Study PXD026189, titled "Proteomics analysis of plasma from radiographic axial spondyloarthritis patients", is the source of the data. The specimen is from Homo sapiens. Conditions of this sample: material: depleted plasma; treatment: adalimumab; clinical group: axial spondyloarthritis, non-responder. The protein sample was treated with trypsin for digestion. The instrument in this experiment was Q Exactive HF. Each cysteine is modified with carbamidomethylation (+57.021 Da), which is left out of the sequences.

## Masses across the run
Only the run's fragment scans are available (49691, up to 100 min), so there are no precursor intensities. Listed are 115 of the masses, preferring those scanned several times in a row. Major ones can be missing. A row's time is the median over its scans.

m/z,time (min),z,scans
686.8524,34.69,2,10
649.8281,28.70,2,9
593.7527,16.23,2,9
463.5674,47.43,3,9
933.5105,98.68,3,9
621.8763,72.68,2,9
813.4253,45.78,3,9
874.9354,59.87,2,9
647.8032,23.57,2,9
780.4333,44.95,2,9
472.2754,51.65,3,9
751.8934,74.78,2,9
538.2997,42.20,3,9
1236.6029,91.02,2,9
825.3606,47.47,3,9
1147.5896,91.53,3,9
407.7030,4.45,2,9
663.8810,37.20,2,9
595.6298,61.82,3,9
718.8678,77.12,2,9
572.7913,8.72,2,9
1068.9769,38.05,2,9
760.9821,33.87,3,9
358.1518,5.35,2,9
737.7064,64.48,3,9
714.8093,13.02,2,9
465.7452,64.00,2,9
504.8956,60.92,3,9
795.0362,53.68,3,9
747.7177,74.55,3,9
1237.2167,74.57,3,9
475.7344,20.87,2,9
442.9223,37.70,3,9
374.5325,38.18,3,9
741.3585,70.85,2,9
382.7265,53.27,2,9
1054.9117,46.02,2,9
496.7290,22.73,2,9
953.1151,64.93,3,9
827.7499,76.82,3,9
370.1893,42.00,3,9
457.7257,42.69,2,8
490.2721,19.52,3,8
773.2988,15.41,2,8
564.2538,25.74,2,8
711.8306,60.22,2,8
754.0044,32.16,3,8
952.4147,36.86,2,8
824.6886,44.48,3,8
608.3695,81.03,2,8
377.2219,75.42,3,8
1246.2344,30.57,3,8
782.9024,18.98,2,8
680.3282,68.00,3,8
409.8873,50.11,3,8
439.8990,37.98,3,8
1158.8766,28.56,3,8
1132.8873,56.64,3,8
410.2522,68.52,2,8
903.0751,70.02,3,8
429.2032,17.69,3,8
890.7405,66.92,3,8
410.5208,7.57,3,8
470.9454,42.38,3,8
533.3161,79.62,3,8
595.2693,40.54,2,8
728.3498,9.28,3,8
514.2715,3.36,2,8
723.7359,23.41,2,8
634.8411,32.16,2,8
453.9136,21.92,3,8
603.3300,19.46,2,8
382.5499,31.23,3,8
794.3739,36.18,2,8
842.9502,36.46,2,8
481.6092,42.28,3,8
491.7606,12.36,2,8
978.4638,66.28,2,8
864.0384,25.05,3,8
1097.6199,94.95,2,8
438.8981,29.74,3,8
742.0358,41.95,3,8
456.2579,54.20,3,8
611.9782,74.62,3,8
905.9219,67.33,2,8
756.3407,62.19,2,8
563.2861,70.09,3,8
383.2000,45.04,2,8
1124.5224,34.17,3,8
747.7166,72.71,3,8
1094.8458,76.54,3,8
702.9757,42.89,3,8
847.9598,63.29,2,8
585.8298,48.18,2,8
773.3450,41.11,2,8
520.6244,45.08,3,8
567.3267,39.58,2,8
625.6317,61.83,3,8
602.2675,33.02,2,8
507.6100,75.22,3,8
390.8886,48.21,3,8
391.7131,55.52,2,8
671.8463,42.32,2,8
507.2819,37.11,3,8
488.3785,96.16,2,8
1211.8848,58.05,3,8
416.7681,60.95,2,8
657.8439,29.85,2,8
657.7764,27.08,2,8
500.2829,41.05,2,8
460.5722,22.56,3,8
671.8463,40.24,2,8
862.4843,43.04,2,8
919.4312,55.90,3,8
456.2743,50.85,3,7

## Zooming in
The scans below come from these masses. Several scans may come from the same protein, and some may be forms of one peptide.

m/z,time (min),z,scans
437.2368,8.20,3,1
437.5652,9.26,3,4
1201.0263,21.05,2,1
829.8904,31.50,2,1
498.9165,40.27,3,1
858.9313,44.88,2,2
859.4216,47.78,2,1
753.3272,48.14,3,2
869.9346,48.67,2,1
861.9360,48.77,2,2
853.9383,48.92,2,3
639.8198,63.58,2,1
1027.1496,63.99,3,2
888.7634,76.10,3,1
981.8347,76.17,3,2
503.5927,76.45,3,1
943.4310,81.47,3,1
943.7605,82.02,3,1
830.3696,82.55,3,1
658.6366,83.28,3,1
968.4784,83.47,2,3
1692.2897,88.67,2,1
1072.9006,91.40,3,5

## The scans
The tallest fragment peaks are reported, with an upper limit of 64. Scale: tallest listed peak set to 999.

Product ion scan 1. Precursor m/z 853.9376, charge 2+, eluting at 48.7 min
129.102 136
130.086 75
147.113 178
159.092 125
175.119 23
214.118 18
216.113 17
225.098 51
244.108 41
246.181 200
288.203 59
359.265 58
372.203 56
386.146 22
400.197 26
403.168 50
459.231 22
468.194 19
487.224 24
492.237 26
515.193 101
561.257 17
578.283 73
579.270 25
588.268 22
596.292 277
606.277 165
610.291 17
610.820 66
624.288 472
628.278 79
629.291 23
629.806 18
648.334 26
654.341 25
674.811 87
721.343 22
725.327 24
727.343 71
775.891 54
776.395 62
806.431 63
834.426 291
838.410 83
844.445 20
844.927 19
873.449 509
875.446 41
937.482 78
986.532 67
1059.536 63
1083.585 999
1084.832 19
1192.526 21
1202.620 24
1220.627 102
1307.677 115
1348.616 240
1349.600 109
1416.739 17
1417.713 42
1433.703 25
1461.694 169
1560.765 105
Peptide call: GVGWSHPLPQCEIVK
Confidence in the match: 0.99
What each peak is: 147.113 y1 | 246.181 y2 | 359.265 y3 | 648.334 y5 | 776.395 y6 | 873.449 y7 | 986.532 y8 | 1083.585 y9 | 610.820 y10 2+ | 1307.677 y11 | 654.341 y11 2+ | 775.891 y13 2+ | 214.118 b3 | 400.197 b4 | 487.224 b5 | 624.288 b6 | 721.343 b7 | 834.426 b8 | 1059.536 b10 | 610.291 b11 2+ | 1348.616 b12 | 674.811 b12 2+ | 1461.694 b13 | 1560.765 b14 | 130.086 y1-NH3 | 606.277 b6-H2O | 129.102 a2 | 372.203 a4 | 596.292 a6 | 806.431 a8 | 1433.703 a13 | 844.927 prec-H2O 2+ | 216.113 internal GW-CO | 225.098 internal SH | 244.108 internal GW | 386.146 internal PQC | 515.193 internal PQCE | 628.278 internal PQCEI | 725.327 internal PLPQCE | 727.343 internal PQCEIV | 159.092 imm. W

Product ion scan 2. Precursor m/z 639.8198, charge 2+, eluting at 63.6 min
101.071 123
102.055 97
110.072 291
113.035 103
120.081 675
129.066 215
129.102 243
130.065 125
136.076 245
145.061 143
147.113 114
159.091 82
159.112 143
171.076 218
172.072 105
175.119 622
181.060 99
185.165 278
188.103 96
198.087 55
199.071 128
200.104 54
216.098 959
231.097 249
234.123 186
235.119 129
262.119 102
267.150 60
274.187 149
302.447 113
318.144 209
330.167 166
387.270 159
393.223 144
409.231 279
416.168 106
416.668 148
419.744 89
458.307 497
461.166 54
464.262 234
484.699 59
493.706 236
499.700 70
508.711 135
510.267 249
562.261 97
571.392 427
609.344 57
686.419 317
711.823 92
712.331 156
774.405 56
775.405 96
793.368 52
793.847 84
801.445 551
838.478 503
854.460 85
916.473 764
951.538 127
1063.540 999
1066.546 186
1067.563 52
Peptide call: TNFDN(deam)DIALVR
Confidence in the match: 0.99
What each peak is: 175.119 y1 | 274.187 y2 | 387.270 y3 | 458.307 y4 | 571.392 y5 | 686.419 y6 | 801.445 y7 | 916.473 y8 | 1063.540 y9 | 216.098 b2 | 198.087 b2-H2O | 199.071 b2-NH3 | 461.166 b4-NH3 | 188.103 a2 | 234.123 internal NF-CO | 262.119 internal NF | 120.081 imm. F

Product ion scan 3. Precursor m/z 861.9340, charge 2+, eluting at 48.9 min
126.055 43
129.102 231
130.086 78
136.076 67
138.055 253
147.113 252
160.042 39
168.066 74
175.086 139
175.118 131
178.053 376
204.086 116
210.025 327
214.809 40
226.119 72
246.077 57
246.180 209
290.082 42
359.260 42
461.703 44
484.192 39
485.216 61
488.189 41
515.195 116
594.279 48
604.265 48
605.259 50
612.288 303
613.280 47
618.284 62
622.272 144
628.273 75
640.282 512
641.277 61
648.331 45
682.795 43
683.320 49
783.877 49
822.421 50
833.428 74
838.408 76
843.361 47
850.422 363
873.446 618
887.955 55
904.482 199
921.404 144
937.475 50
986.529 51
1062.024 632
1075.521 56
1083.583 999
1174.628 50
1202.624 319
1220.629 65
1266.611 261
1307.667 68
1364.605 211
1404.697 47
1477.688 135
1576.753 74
Compared with scan 1, the neutral mass is about 15.99 Da heavier. Recurring here: that scan's y1, y2, y3, y5, y7, y8, y9 and y11. Moved by the same mass, divided by the ion's charge: that scan's b6 to 640.282, b8 to 850.422, b10 to 1075.521, b11 2+ to 618.284, b12 to 1364.605.
Peptide call: GVGW(ox)SHPLPQCEIVK
Confidence in the match: 0.75
What each peak is: 147.113 y1 | 246.180 y2 | 359.260 y3 | 648.331 y5 | 873.446 y7 | 986.529 y8 | 1083.583 y9 | 1220.629 y10 | 1307.667 y11 | 783.877 y13 2+ | 833.428 y14 2+ | 640.282 b6 | 850.422 b8 | 1075.521 b10 | 618.284 b11 2+ | 1364.605 b12 | 682.795 b12 2+ | 1477.688 b13 | 1576.753 b14 | 130.086 y1-NH3 | 1202.624 y10-H2O | 485.216 b5-H2O | 622.272 b6-H2O | 129.102 a2 | 612.288 a6 | 822.421 a8 | 226.119 internal PQ | 290.082 internal CE | 484.192 internal GW(ox)SH | 628.273 internal PQCEI

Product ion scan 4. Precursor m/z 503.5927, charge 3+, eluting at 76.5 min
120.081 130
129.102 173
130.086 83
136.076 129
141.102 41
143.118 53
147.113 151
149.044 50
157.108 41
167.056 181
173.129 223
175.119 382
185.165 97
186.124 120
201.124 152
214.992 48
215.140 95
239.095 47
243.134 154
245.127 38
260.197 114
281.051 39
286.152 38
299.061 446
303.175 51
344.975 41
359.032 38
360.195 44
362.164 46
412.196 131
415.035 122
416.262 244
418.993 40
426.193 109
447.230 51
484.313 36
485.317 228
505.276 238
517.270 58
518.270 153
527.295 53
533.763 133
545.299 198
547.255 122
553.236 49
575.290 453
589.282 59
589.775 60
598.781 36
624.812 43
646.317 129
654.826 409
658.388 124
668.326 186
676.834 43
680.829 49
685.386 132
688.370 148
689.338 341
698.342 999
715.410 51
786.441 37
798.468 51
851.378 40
Peptide call: LSLEIEQLELQR with a calcium ion in place of two protons (+37.947 Da); the site is not settled
Confidence in the match: 0.90
What each peak is: 175.119 y1 | 303.175 y2 | 416.262 y3 | 545.299 y4 | 658.388 y5 | 786.441 y6 | 533.763 y8 2+ | 654.826 y10 2+ | 698.342 y11 2+ | 201.124 b2 | 851.378 b7 | 157.108 y1-H2O | 286.152 y2-NH3 | 527.295 y4-H2O | 589.282 y9-H2O 2+ | 589.775 y9-NH3 2+ | 646.317 y10-NH3 2+ | 689.338 y11-H2O 2+ | 173.129 a2 | 215.140 internal LE-CO | 243.134 internal LE

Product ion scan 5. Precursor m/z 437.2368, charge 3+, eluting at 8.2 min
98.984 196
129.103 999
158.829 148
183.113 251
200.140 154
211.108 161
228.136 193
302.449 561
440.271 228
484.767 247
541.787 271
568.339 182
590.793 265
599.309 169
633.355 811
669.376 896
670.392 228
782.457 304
Peptide call: LNNGEITQHRK
Confidence in the match: 0.99
What each peak is: 440.271 y3 | 669.376 y5 | 782.457 y6 | 484.767 y8 2+ | 541.787 y9 2+ | 228.136 b2 | 129.103 y1-H2O | 211.108 b2-NH3 | 200.140 a2

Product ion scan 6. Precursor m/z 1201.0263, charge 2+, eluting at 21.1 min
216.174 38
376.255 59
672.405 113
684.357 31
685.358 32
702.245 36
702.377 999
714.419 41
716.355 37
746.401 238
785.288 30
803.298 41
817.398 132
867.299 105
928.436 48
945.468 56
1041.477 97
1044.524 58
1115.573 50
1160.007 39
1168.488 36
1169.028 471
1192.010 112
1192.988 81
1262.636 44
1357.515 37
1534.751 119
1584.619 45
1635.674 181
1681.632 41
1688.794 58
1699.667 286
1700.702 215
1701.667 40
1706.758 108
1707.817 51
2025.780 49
Peptide call: GM(ox)DSCKGDSGGAFAVQDPNDKTK
Confidence in the match: 0.90
What each peak is: 376.255 y3 | 702.377 y6 | 817.398 y7 | 945.468 y8 | 1044.524 y9 | 1115.573 y10 | 1262.636 y11 | 1534.751 y15 | 1041.477 y20 2+ | 867.299 b8 | 1357.515 b14 | 1584.619 b16 | 1699.667 b17 | 2025.780 b20 | 684.357 y6-H2O | 685.358 y6-NH3 | 928.436 y8-NH3 | 1688.794 y17-H2O | 803.298 b8-CH4SO | 1635.674 b17-CH4SO | 1681.632 b17-H2O | 1169.028 prec-CH4SO 2+ | 1192.010 prec-H2O 2+

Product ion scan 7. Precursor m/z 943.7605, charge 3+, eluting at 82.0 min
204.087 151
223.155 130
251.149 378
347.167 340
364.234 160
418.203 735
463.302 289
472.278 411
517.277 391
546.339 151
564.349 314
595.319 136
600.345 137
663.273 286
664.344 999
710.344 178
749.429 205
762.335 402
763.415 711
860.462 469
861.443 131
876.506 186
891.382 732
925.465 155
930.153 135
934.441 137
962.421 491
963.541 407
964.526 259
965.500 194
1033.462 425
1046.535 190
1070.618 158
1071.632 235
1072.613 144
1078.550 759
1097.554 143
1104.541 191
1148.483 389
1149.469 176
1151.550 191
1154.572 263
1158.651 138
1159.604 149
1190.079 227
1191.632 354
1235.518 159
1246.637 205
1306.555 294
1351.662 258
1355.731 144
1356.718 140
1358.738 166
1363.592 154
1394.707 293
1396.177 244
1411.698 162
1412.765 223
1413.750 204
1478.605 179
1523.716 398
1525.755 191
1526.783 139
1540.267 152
Peptide call: REDFDVEAADSAGN(deam)CLDSLVFVAGDR
Confidence in the match: 0.98
What each peak is: 347.167 y3 | 418.203 y4 | 517.277 y5 | 664.344 y6 | 763.415 y7 | 876.506 y8 | 963.541 y9 | 1078.550 y10 | 1191.632 y11 | 1351.662 y12 | 1523.716 y14 | 934.441 y18 2+ | 663.273 b5 | 762.335 b6 | 891.382 b7 | 962.421 b8 | 1033.462 b9 | 1148.483 b10 | 1235.518 b11 | 1306.555 b12 | 1363.592 b13 | 1478.605 b14

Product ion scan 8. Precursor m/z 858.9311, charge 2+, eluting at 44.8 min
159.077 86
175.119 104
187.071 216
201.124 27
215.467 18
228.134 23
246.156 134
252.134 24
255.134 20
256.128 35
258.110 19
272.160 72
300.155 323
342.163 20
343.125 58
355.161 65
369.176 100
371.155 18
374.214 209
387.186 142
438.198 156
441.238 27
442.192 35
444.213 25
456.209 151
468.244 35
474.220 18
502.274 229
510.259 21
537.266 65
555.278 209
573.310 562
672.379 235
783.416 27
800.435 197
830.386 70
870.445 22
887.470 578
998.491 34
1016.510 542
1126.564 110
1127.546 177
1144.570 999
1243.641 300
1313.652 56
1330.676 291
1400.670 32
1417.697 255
Peptide call: DALSSVQESQVAQQAR
Confidence in the match: 0.99
What each peak is: 175.119 y1 | 246.156 y2 | 374.214 y3 | 502.274 y4 | 573.310 y5 | 672.379 y6 | 800.435 y7 | 887.470 y8 | 1016.510 y9 | 1243.641 y11 | 1330.676 y12 | 1417.697 y13 | 187.071 b2 | 300.155 b3 | 387.186 b4 | 474.220 b5 | 830.386 b8 | 783.416 y7-NH3 | 870.445 y8-NH3 | 998.491 y9-H2O | 1126.564 y10-H2O | 1127.546 y10-NH3 | 1313.652 y12-NH3 | 1400.670 y13-NH3 | 369.176 b4-H2O | 456.209 b5-H2O | 555.278 b6-H2O | 159.077 a2 | 272.160 a3 | 201.124 internal LS | 228.134 internal VQ | 258.110 internal QE

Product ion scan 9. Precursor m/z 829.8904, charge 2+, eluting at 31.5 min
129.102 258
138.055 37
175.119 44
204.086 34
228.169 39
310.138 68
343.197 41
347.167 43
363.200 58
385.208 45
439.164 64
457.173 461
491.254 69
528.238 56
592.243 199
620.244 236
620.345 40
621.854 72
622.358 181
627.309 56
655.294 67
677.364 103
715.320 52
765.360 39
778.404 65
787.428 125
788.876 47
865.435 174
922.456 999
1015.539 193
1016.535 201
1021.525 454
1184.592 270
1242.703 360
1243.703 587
Peptide call: EPTM(ox)YVGSTSVQTSR
Confidence in the match: 0.99
What each peak is: 175.119 y1 | 363.200 y3 | 491.254 y4 | 677.364 y6 | 778.404 y7 | 865.435 y8 | 922.456 y9 | 1021.525 y10 | 1184.592 y11 | 765.360 y14 2+ | 310.138 b3-H2O | 457.173 b4-H2O | 620.244 b5-H2O

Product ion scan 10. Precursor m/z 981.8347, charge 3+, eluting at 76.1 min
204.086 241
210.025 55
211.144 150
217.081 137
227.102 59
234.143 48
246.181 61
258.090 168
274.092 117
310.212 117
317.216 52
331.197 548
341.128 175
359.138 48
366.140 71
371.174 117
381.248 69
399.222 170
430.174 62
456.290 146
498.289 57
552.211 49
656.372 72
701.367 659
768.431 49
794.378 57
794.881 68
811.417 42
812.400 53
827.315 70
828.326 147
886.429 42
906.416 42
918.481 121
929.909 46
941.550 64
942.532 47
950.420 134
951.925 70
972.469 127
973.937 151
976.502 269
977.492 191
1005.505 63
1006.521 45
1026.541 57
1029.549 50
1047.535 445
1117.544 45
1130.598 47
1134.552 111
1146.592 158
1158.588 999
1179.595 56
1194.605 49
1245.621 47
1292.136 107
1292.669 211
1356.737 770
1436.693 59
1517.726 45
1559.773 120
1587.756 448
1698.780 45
Peptide call: SVLRPSQFGGQ(deam)PCTAPLVAFQPCIPSK
Confidence in the match: 0.40
What each peak is: 234.143 y2 | 331.197 y3 | 701.367 y6 | 976.502 y8 | 1047.535 y9 | 1146.592 y10 | 1356.737 y12 | 456.290 b4 | 768.431 b7 | 1029.549 b10 | 1158.588 b11 | 1587.756 b15 | 794.378 b15 2+ | 811.417 y7-H2O | 812.400 y7-NH3 | 977.492 y18-H2O 2+ | 1130.598 a11 | 211.144 internal PL | 227.102 internal Q(deam)P | 258.090 internal PC | 310.212 internal PLV | 341.128 internal PCT-H2O | 359.138 internal PCT | 371.174 internal PCI | 381.248 internal APLV | 430.174 internal PCTA | 656.372 internal PLVAFQ | 794.881 b15 2+ 13C

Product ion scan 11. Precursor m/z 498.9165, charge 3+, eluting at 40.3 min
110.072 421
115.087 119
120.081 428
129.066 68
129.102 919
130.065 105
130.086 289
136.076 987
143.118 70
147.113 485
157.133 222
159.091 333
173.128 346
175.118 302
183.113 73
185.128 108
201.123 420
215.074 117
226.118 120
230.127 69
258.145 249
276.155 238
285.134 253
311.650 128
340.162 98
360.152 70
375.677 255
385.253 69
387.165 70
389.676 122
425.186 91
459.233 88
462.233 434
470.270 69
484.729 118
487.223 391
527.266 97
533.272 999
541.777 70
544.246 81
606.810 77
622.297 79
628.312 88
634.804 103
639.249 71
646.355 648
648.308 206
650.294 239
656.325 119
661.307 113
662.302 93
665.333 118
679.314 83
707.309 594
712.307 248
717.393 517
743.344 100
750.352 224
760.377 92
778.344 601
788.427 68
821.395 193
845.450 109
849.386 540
Peptide call: GGRSEYGAALAWEK
Confidence in the match: 0.99
What each peak is: 147.113 y1 | 276.155 y2 | 462.233 y3 | 533.272 y4 | 646.355 y5 | 717.393 y6 | 788.427 y7 | 845.450 y8 | 487.223 b5 | 650.294 b6 | 707.309 b7 | 778.344 b8 | 389.676 b8 2+ | 849.386 b9 | 129.102 y1-H2O | 130.086 y1-NH3 | 258.145 y2-H2O | 459.233 a5 | 622.297 a6 | 679.314 a7 | 750.352 a8 | 129.066 internal GA | 157.133 internal AL-CO | 185.128 internal AL | 387.165 internal AWE | 136.076 imm. Y | 159.091 imm. W

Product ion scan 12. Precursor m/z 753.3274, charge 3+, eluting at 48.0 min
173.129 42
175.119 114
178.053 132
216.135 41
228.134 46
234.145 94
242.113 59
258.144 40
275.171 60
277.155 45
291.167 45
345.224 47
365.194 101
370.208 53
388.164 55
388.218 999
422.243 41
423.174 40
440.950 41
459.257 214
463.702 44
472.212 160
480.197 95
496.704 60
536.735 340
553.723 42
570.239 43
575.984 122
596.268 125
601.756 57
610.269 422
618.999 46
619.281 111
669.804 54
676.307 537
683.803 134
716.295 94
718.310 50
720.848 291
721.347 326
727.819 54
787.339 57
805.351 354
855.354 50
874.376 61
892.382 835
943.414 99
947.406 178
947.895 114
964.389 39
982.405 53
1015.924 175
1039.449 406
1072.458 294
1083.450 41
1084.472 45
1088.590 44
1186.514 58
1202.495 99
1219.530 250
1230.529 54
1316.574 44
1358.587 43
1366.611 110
Peptide call: INHCRFDEFFSEGCAPGSK
Confidence in the match: 0.99
What each peak is: 234.145 y2 | 291.167 y3 | 388.218 y4 | 459.257 y5 | 619.281 y6 | 676.307 y7 | 805.351 y8 | 892.382 y9 | 1039.449 y10 | 1186.514 y11 | 947.406 y16 2+ | 1015.924 y17 2+ | 228.134 b2 | 365.194 b3 | 943.414 b7 | 472.212 b7 2+ | 1072.458 b8 | 536.735 b8 2+ | 1219.530 b9 | 610.269 b9 2+ | 1366.611 b10 | 683.803 b10 2+ | 216.135 y2-H2O | 370.208 y4-H2O | 787.339 y8-H2O | 874.376 y9-H2O | 463.702 b7-NH3 2+ | 1202.495 b9-NH3 | 601.756 b9-NH3 2+ | 718.310 b11-H2O 2+ | 242.113 internal PGS
Likely co-fragmented peptide: M(ox)REWFSETFQK, 2+, precursor 752.85. Ions: 275.171 y2 | 422.243 y3 | 982.405 b7 | 1083.450 b8 | 1230.529 b9 | 1358.587 b10

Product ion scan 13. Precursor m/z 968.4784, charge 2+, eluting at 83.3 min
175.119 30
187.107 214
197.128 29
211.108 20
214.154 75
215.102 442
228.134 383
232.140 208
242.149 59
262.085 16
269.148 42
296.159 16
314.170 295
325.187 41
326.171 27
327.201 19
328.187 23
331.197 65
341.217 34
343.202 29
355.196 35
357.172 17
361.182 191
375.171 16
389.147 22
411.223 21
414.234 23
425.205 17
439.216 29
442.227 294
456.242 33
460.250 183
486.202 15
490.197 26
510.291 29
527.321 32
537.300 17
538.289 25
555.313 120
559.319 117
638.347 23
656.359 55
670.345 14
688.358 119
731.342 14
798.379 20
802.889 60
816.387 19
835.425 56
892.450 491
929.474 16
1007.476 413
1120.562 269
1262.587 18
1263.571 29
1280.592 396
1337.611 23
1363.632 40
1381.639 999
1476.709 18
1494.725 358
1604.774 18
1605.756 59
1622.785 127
Peptide call: DVVQITCLDGFEVVEGR
Confidence in the match: 0.99
What each peak is: 175.119 y1 | 232.140 y2 | 361.182 y3 | 460.250 y4 | 559.319 y5 | 688.358 y6 | 835.425 y7 | 892.450 y8 | 1007.476 y9 | 1120.562 y10 | 1280.592 y11 | 1381.639 y12 | 1494.725 y13 | 1622.785 y14 | 215.102 b2 | 314.170 b3 | 442.227 b4 | 555.313 b5 | 656.359 b6 | 816.387 b7 | 929.474 b8 | 1476.709 b13 | 670.345 y6-H2O | 1262.587 y11-H2O | 1263.571 y11-NH3 | 1363.632 y12-H2O | 1604.774 y14-H2O | 1605.756 y14-NH3 | 802.889 y14-H2O 2+ | 296.159 b3-H2O | 425.205 b4-NH3 | 537.300 b5-H2O | 538.289 b5-NH3 | 638.347 b6-H2O | 798.379 b7-H2O | 187.107 a2 | 414.234 a4 | 527.321 a5 | 214.154 internal QI-CO | 228.134 internal VQ | 242.149 internal QI | 262.085 internal TC | 327.201 internal VVQ | 328.187 internal EVV | 341.217 internal VQI | 375.171 internal ITC | 389.147 internal CLD | 490.197 internal TCLD

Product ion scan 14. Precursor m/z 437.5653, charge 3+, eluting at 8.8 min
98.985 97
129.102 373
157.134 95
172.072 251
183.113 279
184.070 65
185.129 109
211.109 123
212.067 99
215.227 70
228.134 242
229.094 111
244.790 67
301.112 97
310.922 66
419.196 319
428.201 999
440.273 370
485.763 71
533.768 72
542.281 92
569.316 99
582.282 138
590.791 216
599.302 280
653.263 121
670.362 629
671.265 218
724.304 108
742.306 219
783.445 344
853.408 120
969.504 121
Relative to scan 5, the neutral mass is about 0.99 Da heavier. Shared peaks include scan 5's b2 and y3. Moved by the same mass, divided by the ion's charge: scan 5's y5 to 670.362, y6 to 783.445, y9 2+ to 542.281.
Peptide call: LNNGEITQ(deam)HRK
Confidence in the match: 0.99
What each peak is: 440.273 y3 | 569.316 y4 | 670.362 y5 | 783.445 y6 | 969.504 y8 | 542.281 y9 2+ | 599.302 y10 2+ | 228.134 b2 | 129.102 y1-H2O | 533.768 y9-NH3 2+ | 590.791 y10-NH3 2+ | 211.109 b2-NH3 | 853.408 b8-H2O | 172.072 internal NG | 229.094 internal NN | 301.112 internal NGE

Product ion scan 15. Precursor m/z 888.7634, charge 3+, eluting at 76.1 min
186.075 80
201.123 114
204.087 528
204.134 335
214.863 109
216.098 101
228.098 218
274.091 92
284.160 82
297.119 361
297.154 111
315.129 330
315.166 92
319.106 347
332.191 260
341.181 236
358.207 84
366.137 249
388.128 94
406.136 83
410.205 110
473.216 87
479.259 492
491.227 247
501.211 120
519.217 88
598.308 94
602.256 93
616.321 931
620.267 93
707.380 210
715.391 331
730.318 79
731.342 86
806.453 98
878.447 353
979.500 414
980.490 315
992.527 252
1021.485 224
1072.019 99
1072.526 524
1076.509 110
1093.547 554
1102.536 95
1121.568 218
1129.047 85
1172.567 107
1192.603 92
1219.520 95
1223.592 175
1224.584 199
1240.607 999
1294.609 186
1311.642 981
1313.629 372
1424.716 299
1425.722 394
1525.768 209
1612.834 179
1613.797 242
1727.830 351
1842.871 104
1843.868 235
Peptide call: unassigned

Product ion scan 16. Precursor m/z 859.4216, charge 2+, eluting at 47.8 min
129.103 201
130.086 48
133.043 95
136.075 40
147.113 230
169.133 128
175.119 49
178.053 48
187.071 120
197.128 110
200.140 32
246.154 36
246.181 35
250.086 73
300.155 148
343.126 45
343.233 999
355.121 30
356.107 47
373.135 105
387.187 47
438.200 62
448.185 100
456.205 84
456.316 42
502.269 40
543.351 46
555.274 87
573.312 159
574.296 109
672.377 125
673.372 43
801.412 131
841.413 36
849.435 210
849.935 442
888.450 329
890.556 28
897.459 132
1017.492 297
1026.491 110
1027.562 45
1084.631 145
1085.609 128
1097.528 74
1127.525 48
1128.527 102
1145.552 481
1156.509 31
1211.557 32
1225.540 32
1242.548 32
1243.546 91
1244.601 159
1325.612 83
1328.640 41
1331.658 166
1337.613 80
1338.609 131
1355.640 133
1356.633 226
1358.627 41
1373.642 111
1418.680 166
Compared with scan 8, the neutral mass is about 0.98 Da heavier. Shared peaks include that scan's b2, b3, b4, y1, y2, y4, y5 and y6. Moved by the same mass: scan 8's y7 to 801.412, y8 to 888.450, y9 to 1017.492, y11 to 1244.601, y12 to 1331.658.
Peptide call: DALSSVQESQ(deam)VAQQAR
Confidence in the match: 0.98
What each peak is: 175.119 y1 | 246.154 y2 | 502.269 y4 | 573.312 y5 | 672.377 y6 | 801.412 y7 | 888.450 y8 | 1017.492 y9 | 1244.601 y11 | 1331.658 y12 | 1418.680 y13 | 187.071 b2 | 300.155 b3 | 387.187 b4 | 456.205 b5-H2O | 555.274 b6-H2O | 1127.525 b11-H2O

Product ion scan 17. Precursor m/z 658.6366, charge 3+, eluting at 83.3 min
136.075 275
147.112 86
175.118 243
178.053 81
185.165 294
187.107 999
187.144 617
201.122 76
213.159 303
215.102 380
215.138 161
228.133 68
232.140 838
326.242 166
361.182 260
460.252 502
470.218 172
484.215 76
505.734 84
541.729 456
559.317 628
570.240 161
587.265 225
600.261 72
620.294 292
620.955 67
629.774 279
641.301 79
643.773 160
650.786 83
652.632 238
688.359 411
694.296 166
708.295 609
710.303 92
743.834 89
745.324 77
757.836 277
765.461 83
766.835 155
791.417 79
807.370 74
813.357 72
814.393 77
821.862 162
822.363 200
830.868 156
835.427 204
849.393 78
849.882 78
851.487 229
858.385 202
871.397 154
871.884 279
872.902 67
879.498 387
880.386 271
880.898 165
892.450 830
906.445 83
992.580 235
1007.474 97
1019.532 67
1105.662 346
Peptide call: no confident match

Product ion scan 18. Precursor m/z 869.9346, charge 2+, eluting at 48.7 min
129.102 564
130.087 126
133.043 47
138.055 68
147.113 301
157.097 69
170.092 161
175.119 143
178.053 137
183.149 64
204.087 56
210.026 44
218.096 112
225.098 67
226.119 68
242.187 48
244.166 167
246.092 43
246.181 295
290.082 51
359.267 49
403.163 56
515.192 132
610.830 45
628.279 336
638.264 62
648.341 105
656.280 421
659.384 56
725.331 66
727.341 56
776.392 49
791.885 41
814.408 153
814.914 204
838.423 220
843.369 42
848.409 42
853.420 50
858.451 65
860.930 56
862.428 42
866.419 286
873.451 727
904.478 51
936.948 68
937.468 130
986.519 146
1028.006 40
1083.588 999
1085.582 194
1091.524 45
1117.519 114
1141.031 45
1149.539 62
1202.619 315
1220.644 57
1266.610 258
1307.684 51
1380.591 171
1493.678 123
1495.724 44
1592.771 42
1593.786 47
Against scan 1, this peptide measures about 31.99 Da heavier. Recurring here: scan 1's y3, y5, y6, y7, y8, y9, y10 2+ and y11. Moved by the same mass: scan 1's b6 to 656.280, b8 to 866.419, b10 to 1091.524, b12 to 1380.591, b13 to 1493.678.
Peptide call: GVGW(diox)SHPLPQCEIVK
Confidence in the match: 0.90
What each peak is: 147.113 y1 | 246.181 y2 | 359.267 y3 | 648.341 y5 | 776.392 y6 | 873.451 y7 | 986.519 y8 | 1083.588 y9 | 1220.644 y10 | 610.830 y10 2+ | 1307.684 y11 | 791.885 y13 2+ | 157.097 b2 | 656.280 b6 | 866.419 b8 | 1091.524 b10 | 1380.591 b12 | 1493.678 b13 | 1592.771 b14 | 130.087 y1-NH3 | 1202.619 y10-H2O | 638.264 b6-H2O | 848.409 b8-H2O | 129.102 a2 | 838.423 a8 | 860.930 prec-H2O 2+ | 225.098 internal SH | 226.119 internal PQ | 290.082 internal CE | 403.163 internal CEI | 515.192 internal PQCE | 628.279 internal PQCEI | 725.331 internal PLPQCE | 727.341 internal PQCEIV | 133.043 imm. C(cam) | 1593.786 b14 13C

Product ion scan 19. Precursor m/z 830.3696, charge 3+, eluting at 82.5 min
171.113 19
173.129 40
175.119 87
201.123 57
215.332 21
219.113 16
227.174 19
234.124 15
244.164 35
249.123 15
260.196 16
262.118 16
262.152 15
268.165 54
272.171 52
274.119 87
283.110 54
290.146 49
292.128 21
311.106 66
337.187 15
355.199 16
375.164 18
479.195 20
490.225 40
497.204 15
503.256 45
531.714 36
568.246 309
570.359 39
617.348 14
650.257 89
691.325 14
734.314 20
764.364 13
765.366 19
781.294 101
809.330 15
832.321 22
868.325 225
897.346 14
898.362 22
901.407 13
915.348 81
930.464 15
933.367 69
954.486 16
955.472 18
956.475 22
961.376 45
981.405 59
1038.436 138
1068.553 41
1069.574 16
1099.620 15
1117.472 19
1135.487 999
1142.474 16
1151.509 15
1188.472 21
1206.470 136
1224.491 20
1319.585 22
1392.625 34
Peptide call: unknown

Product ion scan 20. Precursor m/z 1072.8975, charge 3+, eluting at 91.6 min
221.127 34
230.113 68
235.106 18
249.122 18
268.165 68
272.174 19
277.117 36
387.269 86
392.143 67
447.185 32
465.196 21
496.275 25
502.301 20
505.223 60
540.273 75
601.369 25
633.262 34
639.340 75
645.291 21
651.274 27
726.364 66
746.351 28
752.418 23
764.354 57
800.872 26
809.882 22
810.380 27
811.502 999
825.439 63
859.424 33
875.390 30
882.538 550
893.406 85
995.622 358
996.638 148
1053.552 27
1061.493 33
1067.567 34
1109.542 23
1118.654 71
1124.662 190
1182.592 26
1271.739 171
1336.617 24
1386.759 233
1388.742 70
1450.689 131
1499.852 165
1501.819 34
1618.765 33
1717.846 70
Peptide call: TFSEWLESVKENPAVIDFELAPIVDLVR
Confidence in the match: 0.99
What each peak is: 387.269 y3 | 502.301 y4 | 601.369 y5 | 811.502 y7 | 882.538 y8 | 995.622 y9 | 1124.662 y10 | 1271.739 y11 | 1386.759 y12 | 1499.852 y13 | 249.122 b2 | 465.196 b4 | 651.274 b5 | 764.354 b6 | 893.406 b7 | 1336.617 b11 | 1450.689 b12 | 1618.765 b14 | 809.882 b14 2+ | 1717.846 b15 | 859.424 b15 2+ | 447.185 b4-H2O | 633.262 b5-H2O | 746.351 b6-H2O | 875.390 b7-H2O | 1061.493 b9-H2O | 800.872 b14-H2O 2+ | 221.127 a2 | 235.106 internal FS | 268.165 internal PAV | 277.117 internal FE | 392.143 internal DFE | 496.275 internal PAVID | 810.380 b14 2+ 13C

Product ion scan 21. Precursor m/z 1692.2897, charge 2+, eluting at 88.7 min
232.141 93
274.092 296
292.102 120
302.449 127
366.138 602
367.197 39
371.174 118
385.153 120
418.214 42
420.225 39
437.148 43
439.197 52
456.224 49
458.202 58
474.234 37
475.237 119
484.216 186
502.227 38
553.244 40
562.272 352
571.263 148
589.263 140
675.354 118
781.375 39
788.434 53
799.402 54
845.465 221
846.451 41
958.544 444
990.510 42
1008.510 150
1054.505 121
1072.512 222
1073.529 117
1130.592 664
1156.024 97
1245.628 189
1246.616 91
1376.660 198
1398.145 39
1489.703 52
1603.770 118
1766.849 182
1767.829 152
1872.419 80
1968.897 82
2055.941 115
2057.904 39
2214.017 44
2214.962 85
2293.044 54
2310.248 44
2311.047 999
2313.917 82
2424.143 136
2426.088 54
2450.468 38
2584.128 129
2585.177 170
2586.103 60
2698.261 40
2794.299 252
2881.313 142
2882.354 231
Peptide call: M(ox)GPTVSPICLPGTSSDYNLMDGDLGLISGWGR picked at isotope +1
Confidence in the match: 0.95
What each peak is: 232.141 y2 | 418.214 y3 | 475.237 y4 | 562.272 y5 | 675.354 y6 | 788.434 y7 | 845.465 y8 | 958.544 y9 | 1130.592 y11 | 1245.628 y12 | 1376.660 y13 | 1603.770 y15 | 1766.849 y16 | 1968.897 y18 | 2055.941 y19 | 2214.017 y21 | 2311.047 y22 | 1156.024 y22 2+ | 2424.143 y23 | 2794.299 y26 | 2881.313 y27 | 502.227 b5 | 589.263 b6 | 799.402 b8 | 1072.512 b10 | 2293.044 y22-H2O | 385.153 b4-H2O | 484.216 b5-H2O | 571.263 b6-H2O | 1008.510 b10-CH4SO | 1054.505 b10-H2O | 474.234 a5 | 371.174 internal PIC | 458.202 internal SPIC

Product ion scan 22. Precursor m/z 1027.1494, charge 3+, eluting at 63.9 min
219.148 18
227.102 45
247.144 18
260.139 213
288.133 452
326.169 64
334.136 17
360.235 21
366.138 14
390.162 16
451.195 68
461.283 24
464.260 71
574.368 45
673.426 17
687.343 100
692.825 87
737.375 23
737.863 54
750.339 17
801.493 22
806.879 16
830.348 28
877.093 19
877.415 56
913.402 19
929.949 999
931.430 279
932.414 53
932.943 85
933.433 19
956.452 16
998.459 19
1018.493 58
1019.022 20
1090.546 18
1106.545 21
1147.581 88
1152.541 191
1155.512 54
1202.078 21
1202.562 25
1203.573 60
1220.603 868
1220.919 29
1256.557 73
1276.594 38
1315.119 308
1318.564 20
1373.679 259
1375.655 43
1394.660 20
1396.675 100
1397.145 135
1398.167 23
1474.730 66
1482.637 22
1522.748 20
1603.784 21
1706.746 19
Peptide call: TWYPEVPKCEWETPEGCEQVLTGKR
Confidence in the match: 0.99
What each peak is: 360.235 y3 | 461.283 y4 | 574.368 y5 | 673.426 y6 | 801.493 y7 | 1147.581 y10 | 1373.679 y12 | 687.343 y12 2+ | 1474.730 y13 | 737.863 y13 2+ | 1603.784 y14 | 1152.541 y19 2+ | 1202.078 y20 2+ | 1315.119 y22 2+ | 288.133 b2 | 451.195 b3 | 1706.746 b13 | 260.139 a2 | 326.169 internal PEV | 830.348 internal PKCEWE

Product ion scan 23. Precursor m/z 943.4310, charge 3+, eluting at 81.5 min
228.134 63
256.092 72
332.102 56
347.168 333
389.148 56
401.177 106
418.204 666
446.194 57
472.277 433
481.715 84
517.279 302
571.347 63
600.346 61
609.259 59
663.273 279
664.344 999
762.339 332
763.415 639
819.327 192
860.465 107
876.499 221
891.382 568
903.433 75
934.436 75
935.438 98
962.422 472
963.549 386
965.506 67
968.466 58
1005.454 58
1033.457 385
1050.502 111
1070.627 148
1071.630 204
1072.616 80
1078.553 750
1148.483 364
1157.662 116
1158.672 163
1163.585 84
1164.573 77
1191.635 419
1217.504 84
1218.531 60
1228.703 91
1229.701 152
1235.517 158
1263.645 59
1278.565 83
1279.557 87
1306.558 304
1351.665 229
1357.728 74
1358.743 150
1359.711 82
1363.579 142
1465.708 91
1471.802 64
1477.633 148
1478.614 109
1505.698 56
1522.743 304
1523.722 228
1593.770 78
Against scan 7, the neutral mass is about 0.99 Da lighter. Shared peaks include that scan's y4, y5, y6, y7, y8, y10, y11 and y12. Shifted by that mass: scan 7's b14 to 1477.633, y14 to 1522.743.
Peptide call: REDFDVEAADSAGNCLDSLVFVAGDR
Confidence in the match: 0.99
What each peak is: 347.168 y3 | 418.204 y4 | 517.279 y5 | 664.344 y6 | 763.415 y7 | 876.499 y8 | 1078.553 y10 | 1191.635 y11 | 1351.665 y12 | 1465.708 y13 | 1522.743 y14 | 1593.770 y15 | 401.177 b3 | 663.273 b5 | 762.339 b6 | 891.382 b7 | 446.194 b7 2+ | 962.422 b8 | 481.715 b8 2+ | 1033.457 b9 | 1148.483 b10 | 1235.517 b11 | 1306.558 b12 | 1363.579 b13 | 1477.633 b14 | 819.327 b15 2+ | 1505.698 y14-NH3 | 1217.504 b11-H2O | 609.259 b11-H2O 2+ | 1278.565 a12 | 228.134 internal VAG | 332.102 internal GNC | 389.148 internal CLD | 1279.557 a12 13C

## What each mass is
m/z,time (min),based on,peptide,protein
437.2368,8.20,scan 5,LNNGEITQHRK,C4BPA
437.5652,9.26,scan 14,LNNGEITQ(deam)HRK,C4BPA
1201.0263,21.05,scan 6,GM(ox)DSCKGDSGGAFAVQDPNDKTK,C1S
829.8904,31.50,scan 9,EPTM(ox)YVGSTSVQTSR,C1S
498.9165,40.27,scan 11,GGRSEYGAALAWEK,C6
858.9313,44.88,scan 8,DALSSVQESQVAQQAR,APOC3
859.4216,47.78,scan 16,DALSSVQESQ(deam)VAQQAR,APOC3
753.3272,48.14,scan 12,INHCRFDEFFSEGCAPGSK,TF
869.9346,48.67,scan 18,GVGW(diox)SHPLPQCEIVK,C4BPA
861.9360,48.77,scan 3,GVGW(ox)SHPLPQCEIVK (uncertain),"C4BPA, if the peptide is right"
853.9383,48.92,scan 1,GVGWSHPLPQCEIVK,C4BPA
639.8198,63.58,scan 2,TNFDN(deam)DIALVR,C1S
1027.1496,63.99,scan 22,TWYPEVPKCEWETPEGCEQVLTGKR,C4BPA
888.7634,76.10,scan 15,unlabelled,-
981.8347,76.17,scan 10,SVLRPSQFGGQ(deam)PCTAPLVAFQPCIPSK (only a guess),"C6, if the peptide is right"
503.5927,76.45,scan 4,"LSLEIEQLELQR and a calcium ion in place of two protons (+37.947 Da), position not fixed by the fragments",C4BPA
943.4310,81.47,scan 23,REDFDVEAADSAGNCLDSLVFVAGDR,C1S
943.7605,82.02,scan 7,REDFDVEAADSAGN(deam)CLDSLVFVAGDR,C1S
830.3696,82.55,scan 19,unlabelled,-
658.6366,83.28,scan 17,unlabelled,-
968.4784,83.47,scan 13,DVVQITCLDGFEVVEGR,C1S
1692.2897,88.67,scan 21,M(ox)GPTVSPICLPGTSSDYNLMDGDLGLISGWGR picked at isotope +1,C1S
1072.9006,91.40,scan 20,TFSEWLESVKENPAVIDFELAPIVDLVR,C6

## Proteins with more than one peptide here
- Scans 1, 4, 5, 14, 18 and 22: 4 peptides of C4b-binding protein alpha chain (C4BPA, P04003). These scans cover residues 160-174, 370-380, 530-554 and 574-585 of its 597 residues. Scan 3 may belong here too.
- Scans 2, 6, 7, 9, 13, 21 and 23: 6 peptides of Complement C1s subcomponent (C1S, P09871). These scans cover residues 220-245, 315-331, 482-496, 524-534, 541-572 and 624-646 of its 688 residues.
- Scans 11 and 20: 2 peptides of Complement component C6 (C6, P13671). These scans cover residues 446-459 and 468-495 of its 934 residues. Scan 10 may belong here too.